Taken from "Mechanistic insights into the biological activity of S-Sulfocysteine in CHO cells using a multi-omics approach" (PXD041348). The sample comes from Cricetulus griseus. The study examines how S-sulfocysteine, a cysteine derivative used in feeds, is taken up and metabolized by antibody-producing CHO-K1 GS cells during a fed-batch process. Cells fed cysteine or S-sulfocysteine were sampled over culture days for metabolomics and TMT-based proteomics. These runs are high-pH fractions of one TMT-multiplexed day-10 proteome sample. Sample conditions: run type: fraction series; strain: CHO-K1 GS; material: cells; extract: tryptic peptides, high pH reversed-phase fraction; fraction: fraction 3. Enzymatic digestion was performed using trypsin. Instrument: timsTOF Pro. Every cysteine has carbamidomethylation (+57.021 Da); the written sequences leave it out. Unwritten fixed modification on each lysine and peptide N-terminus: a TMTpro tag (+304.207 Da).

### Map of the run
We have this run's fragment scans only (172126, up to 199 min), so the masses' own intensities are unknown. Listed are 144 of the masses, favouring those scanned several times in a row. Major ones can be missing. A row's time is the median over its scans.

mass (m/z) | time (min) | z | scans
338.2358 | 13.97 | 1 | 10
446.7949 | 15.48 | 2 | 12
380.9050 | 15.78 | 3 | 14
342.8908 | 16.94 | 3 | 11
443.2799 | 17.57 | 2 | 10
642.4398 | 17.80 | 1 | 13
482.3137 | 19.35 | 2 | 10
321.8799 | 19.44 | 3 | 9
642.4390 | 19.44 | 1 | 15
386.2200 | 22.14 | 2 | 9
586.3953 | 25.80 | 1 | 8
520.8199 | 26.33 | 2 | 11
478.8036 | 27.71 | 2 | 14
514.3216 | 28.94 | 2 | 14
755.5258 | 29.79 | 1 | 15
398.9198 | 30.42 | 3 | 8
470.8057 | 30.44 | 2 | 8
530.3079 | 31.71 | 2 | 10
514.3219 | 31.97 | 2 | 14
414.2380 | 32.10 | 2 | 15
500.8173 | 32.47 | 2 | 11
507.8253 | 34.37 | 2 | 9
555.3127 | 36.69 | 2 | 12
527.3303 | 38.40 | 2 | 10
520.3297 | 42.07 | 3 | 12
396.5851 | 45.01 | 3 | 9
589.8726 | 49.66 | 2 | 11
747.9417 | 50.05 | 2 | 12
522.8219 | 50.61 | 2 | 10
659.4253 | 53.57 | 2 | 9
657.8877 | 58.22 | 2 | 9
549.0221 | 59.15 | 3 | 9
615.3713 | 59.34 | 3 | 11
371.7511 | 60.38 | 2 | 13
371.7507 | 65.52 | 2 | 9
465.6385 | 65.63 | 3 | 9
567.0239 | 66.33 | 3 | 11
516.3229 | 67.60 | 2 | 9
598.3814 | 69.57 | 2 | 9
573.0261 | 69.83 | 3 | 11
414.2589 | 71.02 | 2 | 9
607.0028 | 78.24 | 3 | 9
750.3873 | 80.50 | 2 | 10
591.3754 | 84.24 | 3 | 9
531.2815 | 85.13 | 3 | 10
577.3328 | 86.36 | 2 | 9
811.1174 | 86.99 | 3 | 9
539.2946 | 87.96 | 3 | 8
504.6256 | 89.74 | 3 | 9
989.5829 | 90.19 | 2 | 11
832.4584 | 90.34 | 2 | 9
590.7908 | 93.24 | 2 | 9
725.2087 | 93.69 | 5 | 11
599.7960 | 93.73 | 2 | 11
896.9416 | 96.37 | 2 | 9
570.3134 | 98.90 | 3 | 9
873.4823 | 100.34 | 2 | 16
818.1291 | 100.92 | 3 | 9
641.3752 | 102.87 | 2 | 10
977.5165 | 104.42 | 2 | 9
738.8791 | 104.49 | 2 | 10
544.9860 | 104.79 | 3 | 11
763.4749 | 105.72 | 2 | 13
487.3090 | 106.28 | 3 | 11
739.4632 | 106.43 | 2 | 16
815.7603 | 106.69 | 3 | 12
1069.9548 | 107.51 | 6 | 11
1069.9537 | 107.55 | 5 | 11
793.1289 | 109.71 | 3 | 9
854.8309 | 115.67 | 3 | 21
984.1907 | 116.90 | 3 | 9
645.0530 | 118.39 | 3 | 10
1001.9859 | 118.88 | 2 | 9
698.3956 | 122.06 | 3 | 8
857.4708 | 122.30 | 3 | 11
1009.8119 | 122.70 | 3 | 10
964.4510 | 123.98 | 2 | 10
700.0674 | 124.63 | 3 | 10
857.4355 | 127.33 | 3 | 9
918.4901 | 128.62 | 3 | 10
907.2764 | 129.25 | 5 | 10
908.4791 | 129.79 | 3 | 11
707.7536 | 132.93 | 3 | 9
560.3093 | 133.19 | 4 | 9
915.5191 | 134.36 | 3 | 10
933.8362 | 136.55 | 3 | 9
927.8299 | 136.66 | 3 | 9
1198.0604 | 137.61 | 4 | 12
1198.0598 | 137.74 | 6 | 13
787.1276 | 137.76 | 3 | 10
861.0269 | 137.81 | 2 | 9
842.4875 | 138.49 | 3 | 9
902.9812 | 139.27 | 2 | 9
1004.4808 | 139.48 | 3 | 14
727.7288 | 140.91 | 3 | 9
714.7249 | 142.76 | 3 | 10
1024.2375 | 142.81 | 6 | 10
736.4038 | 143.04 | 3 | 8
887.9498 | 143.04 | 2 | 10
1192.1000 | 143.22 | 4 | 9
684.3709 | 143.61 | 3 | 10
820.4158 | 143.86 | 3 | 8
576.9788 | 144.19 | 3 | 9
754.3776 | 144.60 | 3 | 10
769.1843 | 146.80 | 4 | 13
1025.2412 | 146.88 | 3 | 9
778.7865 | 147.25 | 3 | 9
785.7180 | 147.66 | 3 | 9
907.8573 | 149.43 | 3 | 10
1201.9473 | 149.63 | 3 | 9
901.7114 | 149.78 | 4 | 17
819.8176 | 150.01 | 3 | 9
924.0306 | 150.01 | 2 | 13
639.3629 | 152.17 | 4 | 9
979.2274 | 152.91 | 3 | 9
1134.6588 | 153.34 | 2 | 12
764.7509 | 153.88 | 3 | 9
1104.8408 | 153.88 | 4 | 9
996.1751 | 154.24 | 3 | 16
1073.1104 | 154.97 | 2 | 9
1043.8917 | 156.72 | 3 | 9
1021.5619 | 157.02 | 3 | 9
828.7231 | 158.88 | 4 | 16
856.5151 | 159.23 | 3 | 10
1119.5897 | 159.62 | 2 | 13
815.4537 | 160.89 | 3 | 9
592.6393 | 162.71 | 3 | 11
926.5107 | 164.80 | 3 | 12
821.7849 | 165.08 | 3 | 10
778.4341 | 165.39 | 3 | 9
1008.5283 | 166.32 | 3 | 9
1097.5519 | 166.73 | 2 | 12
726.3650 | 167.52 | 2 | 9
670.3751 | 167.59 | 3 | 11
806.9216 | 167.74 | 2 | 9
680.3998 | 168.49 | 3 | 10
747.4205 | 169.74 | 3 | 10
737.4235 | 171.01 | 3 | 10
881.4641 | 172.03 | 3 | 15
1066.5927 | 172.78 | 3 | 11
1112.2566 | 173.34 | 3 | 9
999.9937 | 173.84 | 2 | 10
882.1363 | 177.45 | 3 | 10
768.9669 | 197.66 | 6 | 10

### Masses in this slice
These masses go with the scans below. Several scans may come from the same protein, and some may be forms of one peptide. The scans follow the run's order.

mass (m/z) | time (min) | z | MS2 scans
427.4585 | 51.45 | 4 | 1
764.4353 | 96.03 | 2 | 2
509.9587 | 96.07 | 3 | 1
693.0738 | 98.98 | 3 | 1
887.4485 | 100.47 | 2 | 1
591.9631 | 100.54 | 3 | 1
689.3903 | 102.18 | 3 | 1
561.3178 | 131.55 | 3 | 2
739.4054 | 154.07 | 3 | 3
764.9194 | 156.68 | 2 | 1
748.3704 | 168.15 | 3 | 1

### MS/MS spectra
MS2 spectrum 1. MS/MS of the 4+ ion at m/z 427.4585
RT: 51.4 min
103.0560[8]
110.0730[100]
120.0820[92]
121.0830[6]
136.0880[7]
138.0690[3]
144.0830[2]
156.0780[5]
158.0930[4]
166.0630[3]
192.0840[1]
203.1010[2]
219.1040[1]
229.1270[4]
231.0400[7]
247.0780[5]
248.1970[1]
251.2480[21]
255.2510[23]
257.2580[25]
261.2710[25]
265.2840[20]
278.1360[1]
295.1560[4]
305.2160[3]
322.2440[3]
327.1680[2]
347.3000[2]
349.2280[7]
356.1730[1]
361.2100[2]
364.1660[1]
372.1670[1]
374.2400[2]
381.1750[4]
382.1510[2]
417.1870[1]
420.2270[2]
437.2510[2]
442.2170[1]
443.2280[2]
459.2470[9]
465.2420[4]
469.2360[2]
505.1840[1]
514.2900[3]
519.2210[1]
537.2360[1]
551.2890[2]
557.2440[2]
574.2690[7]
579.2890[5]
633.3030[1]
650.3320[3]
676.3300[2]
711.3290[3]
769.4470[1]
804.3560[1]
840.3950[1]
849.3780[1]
Identified fragments: 459.2470 (y3), 574.2690 (y4), 711.3290 (y5), 356.1730 (y5++), 465.2420 (b1), 579.2890 (b2), 650.3320 (b3), 158.0930 (y1-NH3), 295.1560 (y2-NH3), 442.2170 (y3-NH3), 557.2440 (y4-NH3), 633.3030 (b3-NH3), 437.2510 (a1), 551.2890 (a2), 110.0730 (immonium H), 120.0820 (immonium F), 305.2160 (intact tag)
Leading candidate: CNAAFGAHDFHR, probability 99%
Source protein: E3 ubiquitin protein ligase (Rnf40, G3I9T8)

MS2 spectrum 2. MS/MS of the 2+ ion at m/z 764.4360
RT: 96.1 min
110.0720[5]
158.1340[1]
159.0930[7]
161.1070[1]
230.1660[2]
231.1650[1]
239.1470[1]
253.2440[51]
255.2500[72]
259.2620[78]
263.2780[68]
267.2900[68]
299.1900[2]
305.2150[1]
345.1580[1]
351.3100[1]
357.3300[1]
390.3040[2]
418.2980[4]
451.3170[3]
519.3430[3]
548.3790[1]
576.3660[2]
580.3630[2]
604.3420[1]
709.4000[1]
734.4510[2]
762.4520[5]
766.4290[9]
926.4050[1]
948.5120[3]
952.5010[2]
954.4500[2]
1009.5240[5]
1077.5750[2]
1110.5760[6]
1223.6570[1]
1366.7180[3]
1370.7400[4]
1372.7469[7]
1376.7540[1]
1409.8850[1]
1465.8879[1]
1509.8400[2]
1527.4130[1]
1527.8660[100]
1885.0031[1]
Identified fragments: 451.3170 (y1), 580.3630 (y2), 709.4000 (y3), 766.4290 (y4), 952.5010 (y5), 1009.5240 (y6), 1110.5760 (y7), 418.2980 (b1), 519.3430 (b2), 576.3660 (b3), 762.4520 (b4), 948.5120 (b6), 1077.5750 (b7), 390.3040 (a1), 548.3790 (a3), 734.4510 (a4), 1527.8660 (prec), 159.0930 (immonium W), 305.2150 (intact tag)
Leading candidate: ITGWGEEK, probability 90%
Source protein: Tubulointerstitial nephritis antigen-like (Tinagl1, G3H1W4)

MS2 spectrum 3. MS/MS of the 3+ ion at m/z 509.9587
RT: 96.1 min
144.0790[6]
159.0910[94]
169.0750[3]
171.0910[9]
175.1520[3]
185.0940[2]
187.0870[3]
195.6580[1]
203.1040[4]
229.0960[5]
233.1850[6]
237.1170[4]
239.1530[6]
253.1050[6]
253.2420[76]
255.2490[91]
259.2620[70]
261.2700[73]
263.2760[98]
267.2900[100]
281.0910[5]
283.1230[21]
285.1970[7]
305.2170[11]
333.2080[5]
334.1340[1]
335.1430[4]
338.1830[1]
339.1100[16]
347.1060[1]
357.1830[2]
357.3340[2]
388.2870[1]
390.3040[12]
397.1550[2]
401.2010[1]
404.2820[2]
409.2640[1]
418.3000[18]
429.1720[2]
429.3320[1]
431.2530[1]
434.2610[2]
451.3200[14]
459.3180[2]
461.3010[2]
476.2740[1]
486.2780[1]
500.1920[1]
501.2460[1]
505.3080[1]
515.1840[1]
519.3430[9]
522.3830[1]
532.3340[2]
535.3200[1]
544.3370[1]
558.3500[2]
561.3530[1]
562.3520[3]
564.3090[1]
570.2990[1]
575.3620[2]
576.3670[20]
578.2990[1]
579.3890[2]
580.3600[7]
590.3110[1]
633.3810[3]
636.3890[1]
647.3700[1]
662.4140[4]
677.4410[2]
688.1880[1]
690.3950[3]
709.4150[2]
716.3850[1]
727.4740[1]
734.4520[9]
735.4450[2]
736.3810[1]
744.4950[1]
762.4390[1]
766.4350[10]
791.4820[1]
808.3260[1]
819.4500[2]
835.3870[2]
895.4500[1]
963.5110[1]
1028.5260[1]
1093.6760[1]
Same neutral mass as scan 2, at another charge and at about the same time. Shared peaks include scan 2's b1, b2, b3, b4, y1, y2, y3 and y4.
Identified fragments: 451.3200 (y1), 580.3600 (y2), 709.4150 (y3), 766.4350 (y4), 418.3000 (b1), 519.3430 (b2), 576.3670 (b3), 762.4390 (b4), 562.3520 (y2-H2O), 558.3500 (b3-H2O), 390.3040 (a1), 734.4520 (a4), 159.0910 (immonium W), 305.2170 (intact tag)
Leading candidate: ITGWGEEK, probability 99%
Source protein: Tubulointerstitial nephritis antigen-like (Tinagl1, G3H1W4)

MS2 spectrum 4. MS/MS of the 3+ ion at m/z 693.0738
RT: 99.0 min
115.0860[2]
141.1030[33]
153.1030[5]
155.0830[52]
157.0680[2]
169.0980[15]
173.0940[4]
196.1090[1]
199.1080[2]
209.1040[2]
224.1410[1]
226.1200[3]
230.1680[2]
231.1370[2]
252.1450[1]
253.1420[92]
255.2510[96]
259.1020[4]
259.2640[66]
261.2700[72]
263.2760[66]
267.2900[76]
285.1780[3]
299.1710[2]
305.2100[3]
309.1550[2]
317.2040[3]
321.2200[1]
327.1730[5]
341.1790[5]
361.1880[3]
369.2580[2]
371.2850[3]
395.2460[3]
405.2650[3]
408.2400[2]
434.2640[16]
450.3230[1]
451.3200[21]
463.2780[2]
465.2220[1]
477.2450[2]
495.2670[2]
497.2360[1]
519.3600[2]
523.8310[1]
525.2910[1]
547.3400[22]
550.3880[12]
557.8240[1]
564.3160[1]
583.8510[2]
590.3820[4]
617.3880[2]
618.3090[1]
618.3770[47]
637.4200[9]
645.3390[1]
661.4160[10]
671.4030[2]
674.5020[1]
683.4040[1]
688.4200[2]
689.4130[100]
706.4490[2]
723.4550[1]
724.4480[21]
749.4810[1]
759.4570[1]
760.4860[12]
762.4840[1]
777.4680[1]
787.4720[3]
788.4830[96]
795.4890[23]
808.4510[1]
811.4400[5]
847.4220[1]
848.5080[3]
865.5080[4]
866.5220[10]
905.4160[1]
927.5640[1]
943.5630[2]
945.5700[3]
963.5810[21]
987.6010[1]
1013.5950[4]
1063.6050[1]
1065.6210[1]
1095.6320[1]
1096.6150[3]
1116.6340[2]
Identified fragments: 451.3200 (y1), 550.3880 (y2), 637.4200 (y3), 724.4480 (y4), 795.4890 (y5), 866.5220 (y6), 963.5810 (y7), 547.3400 (b2), 618.3770 (b3), 689.4130 (b4), 788.4830 (b5), 1013.5950 (b8), 848.5080 (y6-H2O), 945.5700 (y7-H2O), 671.4030 (b4-H2O), 590.3820 (a3), 661.4160 (a4), 760.4860 (a5), 226.1200 (int. PGA), 341.1790 (int. ATPA)
Leading candidate: EIAAVPGATPAASSVK, probability 99%
Source protein: E3 ubiquitin protein ligase (Rnf40, G3I9T8)

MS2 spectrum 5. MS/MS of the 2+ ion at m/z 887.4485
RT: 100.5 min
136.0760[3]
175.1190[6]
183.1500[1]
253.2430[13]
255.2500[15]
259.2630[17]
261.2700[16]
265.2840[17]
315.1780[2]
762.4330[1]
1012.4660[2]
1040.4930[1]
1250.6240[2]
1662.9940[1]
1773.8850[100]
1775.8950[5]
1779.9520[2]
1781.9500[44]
Identified fragments: 175.1190 (y1), 1012.4660 (y8), 762.4330 (b5), 1773.8850 (prec), 136.0760 (immonium Y)
Leading candidate: GVVSDNCYPFVGR, probability 60%
Source protein: Tubulointerstitial nephritis antigen-like (Tinagl1, G3H1W4), if the peptide is right

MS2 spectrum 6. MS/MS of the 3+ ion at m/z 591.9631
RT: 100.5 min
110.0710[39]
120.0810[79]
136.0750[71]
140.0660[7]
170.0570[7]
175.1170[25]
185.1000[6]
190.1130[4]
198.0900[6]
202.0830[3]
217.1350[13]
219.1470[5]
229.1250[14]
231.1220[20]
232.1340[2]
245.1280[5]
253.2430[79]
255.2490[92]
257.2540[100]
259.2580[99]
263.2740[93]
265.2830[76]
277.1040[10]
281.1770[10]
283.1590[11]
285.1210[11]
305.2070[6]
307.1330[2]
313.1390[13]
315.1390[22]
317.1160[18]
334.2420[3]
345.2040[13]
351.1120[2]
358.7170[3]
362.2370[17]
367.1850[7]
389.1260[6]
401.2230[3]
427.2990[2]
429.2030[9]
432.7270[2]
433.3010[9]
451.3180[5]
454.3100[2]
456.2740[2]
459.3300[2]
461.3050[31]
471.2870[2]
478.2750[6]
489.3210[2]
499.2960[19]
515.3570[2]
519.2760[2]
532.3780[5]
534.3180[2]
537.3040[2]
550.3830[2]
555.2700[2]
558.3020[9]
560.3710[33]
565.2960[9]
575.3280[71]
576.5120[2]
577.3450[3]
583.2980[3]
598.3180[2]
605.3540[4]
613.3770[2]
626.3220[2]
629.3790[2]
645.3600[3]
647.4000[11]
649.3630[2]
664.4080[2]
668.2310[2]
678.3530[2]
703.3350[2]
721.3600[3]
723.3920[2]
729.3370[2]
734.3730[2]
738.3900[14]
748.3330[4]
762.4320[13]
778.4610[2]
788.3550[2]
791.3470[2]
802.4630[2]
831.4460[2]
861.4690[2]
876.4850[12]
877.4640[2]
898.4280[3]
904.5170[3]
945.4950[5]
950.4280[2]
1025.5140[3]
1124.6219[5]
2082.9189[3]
Identified fragments: 175.1170 (y1), 478.2750 (y4), 575.3280 (y5), 738.3900 (y6), 898.4280 (y7), 362.2370 (b1), 461.3050 (b2), 560.3710 (b3), 647.4000 (b4), 762.4320 (b5), 876.4850 (b6), 558.3020 (y5-NH3), 721.3600 (y6-NH3), 334.2420 (a1), 433.3010 (a2), 532.3780 (a3), 120.0810 (immonium F), 136.0750 (immonium Y)
Leading candidate: GVVSDNCYPFVGR, probability 90%
Source protein: Tubulointerstitial nephritis antigen-like (Tinagl1, G3H1W4)

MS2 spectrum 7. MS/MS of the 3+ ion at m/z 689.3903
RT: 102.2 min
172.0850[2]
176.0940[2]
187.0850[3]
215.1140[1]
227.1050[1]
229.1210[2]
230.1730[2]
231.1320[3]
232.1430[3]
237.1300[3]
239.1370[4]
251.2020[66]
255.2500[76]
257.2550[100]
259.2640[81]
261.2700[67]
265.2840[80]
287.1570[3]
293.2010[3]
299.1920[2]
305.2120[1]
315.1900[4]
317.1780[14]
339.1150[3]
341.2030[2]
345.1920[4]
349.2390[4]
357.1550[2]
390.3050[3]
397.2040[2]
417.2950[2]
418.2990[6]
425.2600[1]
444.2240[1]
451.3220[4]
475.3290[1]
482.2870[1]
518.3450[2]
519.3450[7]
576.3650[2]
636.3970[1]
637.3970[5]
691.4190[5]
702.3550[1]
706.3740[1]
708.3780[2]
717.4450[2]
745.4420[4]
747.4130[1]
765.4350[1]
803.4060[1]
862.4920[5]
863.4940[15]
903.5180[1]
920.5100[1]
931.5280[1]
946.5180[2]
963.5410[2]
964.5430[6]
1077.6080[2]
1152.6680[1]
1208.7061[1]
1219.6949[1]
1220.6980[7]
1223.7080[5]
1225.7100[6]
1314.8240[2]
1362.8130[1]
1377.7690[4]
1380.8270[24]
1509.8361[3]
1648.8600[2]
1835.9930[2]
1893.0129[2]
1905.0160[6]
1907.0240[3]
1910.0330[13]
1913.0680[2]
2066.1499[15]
Against scan 2, this peptide measures about 538.29 Da heavier. Shared peaks include scan 2's b1, b2 and b3. Shifted by that mass: scan 2's y7 to 1648.8600 (y12 here).
Identified fragments: 232.1430 (y2), 444.2240 (y4), 1648.8600 (y12), 418.2990 (b1), 519.3450 (b2), 576.3650 (b3), 1509.8361 (b8), 946.5180 (b12++), 215.1140 (y2-NH3), 390.3050 (a1), 2066.1499 (prec), 305.2120 (intact tag)
Leading candidate: ITGWGEEKLPDGR, probability 90%
Source protein: Tubulointerstitial nephritis antigen-like (Tinagl1, G3H1W4)

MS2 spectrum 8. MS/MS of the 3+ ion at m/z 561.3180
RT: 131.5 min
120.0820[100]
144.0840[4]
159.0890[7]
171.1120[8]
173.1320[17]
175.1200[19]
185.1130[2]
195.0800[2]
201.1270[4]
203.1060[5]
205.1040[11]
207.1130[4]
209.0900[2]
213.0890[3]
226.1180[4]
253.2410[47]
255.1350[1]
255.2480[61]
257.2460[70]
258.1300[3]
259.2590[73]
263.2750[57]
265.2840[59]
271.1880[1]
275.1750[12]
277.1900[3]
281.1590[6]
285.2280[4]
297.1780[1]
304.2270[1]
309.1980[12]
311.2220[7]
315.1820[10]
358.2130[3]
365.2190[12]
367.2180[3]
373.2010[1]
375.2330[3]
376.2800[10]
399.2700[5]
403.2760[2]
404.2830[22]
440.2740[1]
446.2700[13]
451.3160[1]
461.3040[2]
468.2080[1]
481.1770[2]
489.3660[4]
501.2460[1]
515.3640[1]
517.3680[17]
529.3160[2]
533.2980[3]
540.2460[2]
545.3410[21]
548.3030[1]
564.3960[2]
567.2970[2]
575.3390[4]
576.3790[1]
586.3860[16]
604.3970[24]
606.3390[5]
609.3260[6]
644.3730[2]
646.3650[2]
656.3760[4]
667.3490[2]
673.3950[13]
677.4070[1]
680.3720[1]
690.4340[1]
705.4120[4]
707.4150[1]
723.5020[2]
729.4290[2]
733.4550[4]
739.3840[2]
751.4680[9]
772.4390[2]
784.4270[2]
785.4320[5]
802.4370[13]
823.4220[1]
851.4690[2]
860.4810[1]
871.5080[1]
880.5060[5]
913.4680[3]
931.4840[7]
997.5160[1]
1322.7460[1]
Identified fragments: 175.1200 (y1), 375.2330 (y3), 446.2700 (y4), 545.3410 (y5), 673.3950 (y6), 802.4370 (y7), 931.4840 (y8), 404.2830 (b1), 517.3680 (b2), 604.3970 (b3), 751.4680 (b4), 880.5060 (b5), 358.2130 (y3-NH3), 656.3760 (y6-NH3), 784.4270 (y7-H2O), 913.4680 (y8-H2O), 586.3860 (b3-H2O), 733.4550 (b4-H2O), 489.3660 (a2), 120.0820 (immonium F)
Leading candidate: VISFEEQVASIR, probability 99%
Source protein: COP9 signalosome complex subunit 4 (Cops4, G3IA32)

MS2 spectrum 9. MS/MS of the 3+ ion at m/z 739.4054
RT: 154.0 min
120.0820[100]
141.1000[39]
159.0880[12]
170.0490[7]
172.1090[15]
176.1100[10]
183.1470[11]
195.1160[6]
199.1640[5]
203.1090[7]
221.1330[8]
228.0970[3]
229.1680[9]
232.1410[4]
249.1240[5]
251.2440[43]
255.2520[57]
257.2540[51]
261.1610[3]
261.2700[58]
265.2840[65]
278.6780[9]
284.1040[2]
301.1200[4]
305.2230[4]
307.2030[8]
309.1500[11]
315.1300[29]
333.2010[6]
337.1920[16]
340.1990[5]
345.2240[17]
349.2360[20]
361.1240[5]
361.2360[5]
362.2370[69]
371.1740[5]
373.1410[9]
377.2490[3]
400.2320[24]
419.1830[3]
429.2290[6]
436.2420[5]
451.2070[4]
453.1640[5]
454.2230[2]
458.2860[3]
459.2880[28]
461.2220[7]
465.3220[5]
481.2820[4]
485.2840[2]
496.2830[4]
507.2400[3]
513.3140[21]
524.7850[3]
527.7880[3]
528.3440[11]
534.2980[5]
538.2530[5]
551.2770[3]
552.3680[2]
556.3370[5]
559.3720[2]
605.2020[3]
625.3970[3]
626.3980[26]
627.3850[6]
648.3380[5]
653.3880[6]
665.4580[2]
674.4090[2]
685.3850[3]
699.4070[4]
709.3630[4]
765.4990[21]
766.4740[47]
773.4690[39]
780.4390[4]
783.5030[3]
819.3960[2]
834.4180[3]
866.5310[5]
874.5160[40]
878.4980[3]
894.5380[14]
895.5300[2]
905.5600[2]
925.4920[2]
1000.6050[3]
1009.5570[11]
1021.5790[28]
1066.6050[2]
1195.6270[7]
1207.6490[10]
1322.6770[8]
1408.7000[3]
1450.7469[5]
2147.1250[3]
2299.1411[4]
Identified fragments: 232.1410 (y2), 400.2320 (y4), 513.3140 (y5), 626.3980 (y6), 773.4690 (y7), 874.5160 (y8), 1021.5790 (y9), 1207.6490 (y11), 1322.6770 (y12), 1450.7469 (y13), 362.2370 (b1), 459.2880 (b2), 556.3370 (b3), 653.3880 (b4), 766.4740 (b5), 894.5380 (b6), 1009.5570 (b7), 1195.6270 (b9), 496.2830 (y5-NH3), 528.3440 (a3), 625.3970 (a4), 249.1240 (int. FT), 261.1610 (int. FL), 648.3380 (int. PPPIQD), 120.0820 (immonium F)
Leading candidate: GPPPIQDGEFTFLLPAGR, probability 99%
Source protein: Transmembrane p24 trafficking protein 1 (A0A8C2MNP6)

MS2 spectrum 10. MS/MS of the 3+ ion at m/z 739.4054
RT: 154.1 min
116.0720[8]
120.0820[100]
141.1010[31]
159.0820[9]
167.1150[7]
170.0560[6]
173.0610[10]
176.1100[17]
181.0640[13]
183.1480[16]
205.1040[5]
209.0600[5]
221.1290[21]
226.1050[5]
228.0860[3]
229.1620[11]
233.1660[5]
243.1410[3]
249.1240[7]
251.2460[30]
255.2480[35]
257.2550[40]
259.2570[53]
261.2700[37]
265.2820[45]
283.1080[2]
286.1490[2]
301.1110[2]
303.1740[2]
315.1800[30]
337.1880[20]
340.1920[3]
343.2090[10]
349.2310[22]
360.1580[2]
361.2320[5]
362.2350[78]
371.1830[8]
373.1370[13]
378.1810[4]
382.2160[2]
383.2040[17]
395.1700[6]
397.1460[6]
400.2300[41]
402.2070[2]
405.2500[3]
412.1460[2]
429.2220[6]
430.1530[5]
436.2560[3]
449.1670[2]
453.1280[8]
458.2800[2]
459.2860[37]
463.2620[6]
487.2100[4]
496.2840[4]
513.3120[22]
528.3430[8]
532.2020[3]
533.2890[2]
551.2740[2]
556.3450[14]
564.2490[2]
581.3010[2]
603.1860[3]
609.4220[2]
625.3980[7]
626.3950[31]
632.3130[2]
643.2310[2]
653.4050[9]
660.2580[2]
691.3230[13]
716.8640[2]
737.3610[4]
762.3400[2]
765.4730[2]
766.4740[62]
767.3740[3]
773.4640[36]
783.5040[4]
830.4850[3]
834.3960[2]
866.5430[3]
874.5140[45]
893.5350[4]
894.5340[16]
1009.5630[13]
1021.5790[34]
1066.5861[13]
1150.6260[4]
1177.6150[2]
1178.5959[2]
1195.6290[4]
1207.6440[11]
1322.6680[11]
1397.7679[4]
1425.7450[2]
Same precursor as scan 9 and at about the same time. Recurring here: scan 9's y4, y5, y6, y7, y8, y9, y11 and y12.
Identified fragments: 303.1740 (y3), 400.2300 (y4), 513.3120 (y5), 626.3950 (y6), 773.4640 (y7), 874.5140 (y8), 1021.5790 (y9), 1150.6260 (y10), 1207.6440 (y11), 1322.6680 (y12), 362.2350 (b1), 459.2860 (b2), 556.3450 (b3), 766.4740 (b5), 894.5340 (b6), 1009.5630 (b7), 1066.5861 (b8), 1195.6290 (b9), 286.1490 (y3-NH3), 382.2160 (y4-H2O), 383.2040 (y4-NH3), 496.2840 (y5-NH3), 716.8640 (y13-H2O++), 1177.6150 (b9-H2O), 1178.5959 (b9-NH3), 1425.7450 (b11-H2O), 528.3430 (a3), 866.5430 (a6), 221.1290 (int. FT-CO), 249.1240 (int. FT), 301.1110 (int. QDG), 405.2500 (int. PPPI), 430.1530 (int. QDGE), 436.2560 (int. PPIQ), 449.1670 (int. DGEF), 120.0820 (immonium F)
Leading candidate: GPPPIQDGEFTFLLPAGR, probability 99%
Source protein: Transmembrane p24 trafficking protein 1 (A0A8C2MNP6)

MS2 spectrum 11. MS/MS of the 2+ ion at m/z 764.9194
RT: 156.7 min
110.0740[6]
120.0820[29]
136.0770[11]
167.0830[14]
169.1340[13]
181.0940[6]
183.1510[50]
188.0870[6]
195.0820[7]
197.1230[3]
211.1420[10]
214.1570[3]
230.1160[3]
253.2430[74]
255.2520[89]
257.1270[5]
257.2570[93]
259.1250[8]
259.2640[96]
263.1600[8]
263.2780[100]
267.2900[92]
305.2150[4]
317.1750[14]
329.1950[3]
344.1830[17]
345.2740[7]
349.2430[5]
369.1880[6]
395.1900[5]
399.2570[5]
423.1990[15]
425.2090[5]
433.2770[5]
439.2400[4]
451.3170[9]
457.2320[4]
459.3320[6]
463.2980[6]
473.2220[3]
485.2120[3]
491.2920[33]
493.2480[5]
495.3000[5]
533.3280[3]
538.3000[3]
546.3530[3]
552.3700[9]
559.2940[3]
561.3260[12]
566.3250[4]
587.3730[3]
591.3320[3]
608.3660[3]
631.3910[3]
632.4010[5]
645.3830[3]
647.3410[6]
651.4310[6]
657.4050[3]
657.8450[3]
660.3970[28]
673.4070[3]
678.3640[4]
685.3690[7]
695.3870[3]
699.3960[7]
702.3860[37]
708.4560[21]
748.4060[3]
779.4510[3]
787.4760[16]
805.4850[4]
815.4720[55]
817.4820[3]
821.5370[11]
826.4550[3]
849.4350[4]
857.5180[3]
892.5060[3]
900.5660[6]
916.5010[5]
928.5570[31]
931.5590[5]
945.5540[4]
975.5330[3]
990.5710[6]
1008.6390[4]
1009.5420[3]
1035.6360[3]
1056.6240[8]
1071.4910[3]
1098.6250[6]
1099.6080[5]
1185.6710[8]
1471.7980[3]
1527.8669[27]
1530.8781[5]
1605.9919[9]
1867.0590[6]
Identified fragments: 344.1830 (y3), 473.2220 (y4), 491.2920 (b1), 702.3860 (b3), 815.4720 (b4), 928.5570 (b5), 1056.6240 (b6), 1185.6710 (b7), 685.3690 (b3-NH3), 463.2980 (a1), 787.4760 (a4), 900.5660 (a5), 305.2150 (intact tag)
Leading candidate: WPNLIQEPLD, probability 98%
Source protein: Tubulointerstitial nephritis antigen-like (Tinagl1, G3H1W4)

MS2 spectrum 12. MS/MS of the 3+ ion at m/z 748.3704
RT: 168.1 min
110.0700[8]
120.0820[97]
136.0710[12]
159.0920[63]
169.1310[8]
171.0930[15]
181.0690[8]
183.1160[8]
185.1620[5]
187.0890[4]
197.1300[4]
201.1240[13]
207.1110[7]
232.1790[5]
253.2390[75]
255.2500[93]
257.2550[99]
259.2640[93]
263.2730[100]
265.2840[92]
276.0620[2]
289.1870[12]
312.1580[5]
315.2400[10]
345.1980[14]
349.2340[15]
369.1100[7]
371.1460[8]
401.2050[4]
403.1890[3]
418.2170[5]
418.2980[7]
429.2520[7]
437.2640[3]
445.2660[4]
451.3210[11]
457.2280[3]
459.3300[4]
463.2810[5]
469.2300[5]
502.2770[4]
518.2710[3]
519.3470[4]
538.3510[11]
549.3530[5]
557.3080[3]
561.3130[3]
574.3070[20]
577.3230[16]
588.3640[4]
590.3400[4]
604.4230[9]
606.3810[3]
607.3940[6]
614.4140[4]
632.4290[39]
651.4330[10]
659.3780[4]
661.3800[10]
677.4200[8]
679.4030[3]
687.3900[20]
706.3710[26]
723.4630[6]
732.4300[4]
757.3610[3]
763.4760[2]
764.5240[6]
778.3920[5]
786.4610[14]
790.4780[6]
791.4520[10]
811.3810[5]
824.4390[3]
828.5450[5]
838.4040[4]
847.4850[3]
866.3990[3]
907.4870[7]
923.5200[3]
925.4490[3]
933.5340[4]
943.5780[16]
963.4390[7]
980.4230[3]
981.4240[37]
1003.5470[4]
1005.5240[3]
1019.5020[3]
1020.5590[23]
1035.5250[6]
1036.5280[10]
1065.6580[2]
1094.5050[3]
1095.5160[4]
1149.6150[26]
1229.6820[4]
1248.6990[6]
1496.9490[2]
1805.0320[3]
Identified fragments: 418.2170 (y3), 574.3070 (y5), 687.3900 (y6), 786.4610 (y7), 933.5340 (y8), 1020.5590 (y9), 1149.6150 (y10), 463.2810 (b2), 577.3230 (b3), 706.3710 (b4), 866.3990 (b5), 981.4240 (b6), 1094.5050 (b7), 502.2770 (y9-NH3++), 445.2660 (b2-H2O), 838.4040 (a5), 120.0820 (immonium F), 159.0920 (immonium W)
Leading candidate: GTNECDIESFVLGVWGR, probability 99%
Source protein: Tubulointerstitial nephritis antigen-like (Tinagl1, G3H1W4)

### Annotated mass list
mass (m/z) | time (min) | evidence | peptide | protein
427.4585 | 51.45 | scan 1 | CNAAFGAHDFHR | Rnf40
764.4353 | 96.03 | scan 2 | ITGWGEEK | Tinagl1
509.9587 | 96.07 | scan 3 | ITGWGEEK | Tinagl1
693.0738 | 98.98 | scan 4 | EIAAVPGATPAASSVK | Rnf40
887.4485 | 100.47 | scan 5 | GVVSDNCYPFVGR (uncertain) | Tinagl1, if the peptide is right
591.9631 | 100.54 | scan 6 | GVVSDNCYPFVGR | Tinagl1
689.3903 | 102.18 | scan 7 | ITGWGEEKLPDGR | Tinagl1
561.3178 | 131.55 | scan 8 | VISFEEQVASIR | Cops4
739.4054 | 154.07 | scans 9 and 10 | GPPPIQDGEFTFLLPAGR | Transmembrane p24 trafficking protein 1 (A0A8C2MNP6)
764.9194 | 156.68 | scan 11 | WPNLIQEPLD | Tinagl1
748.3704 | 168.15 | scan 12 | GTNECDIESFVLGVWGR | Tinagl1

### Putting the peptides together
- Scans 1 and 4: 2 peptides of E3 ubiquitin protein ligase (Rnf40, G3I9T8). These scans cover residues 563-578 and 986-997 of its 1001 residues.
- Scans 2, 3, 6, 7, 11 and 12: 5 peptides of Tubulointerstitial nephritis antigen-like (Tinagl1, G3H1W4). These scans cover residues 212-221, 285-297, 403-415 and 441-457 of its 465 residues. Scan 5 may belong here too.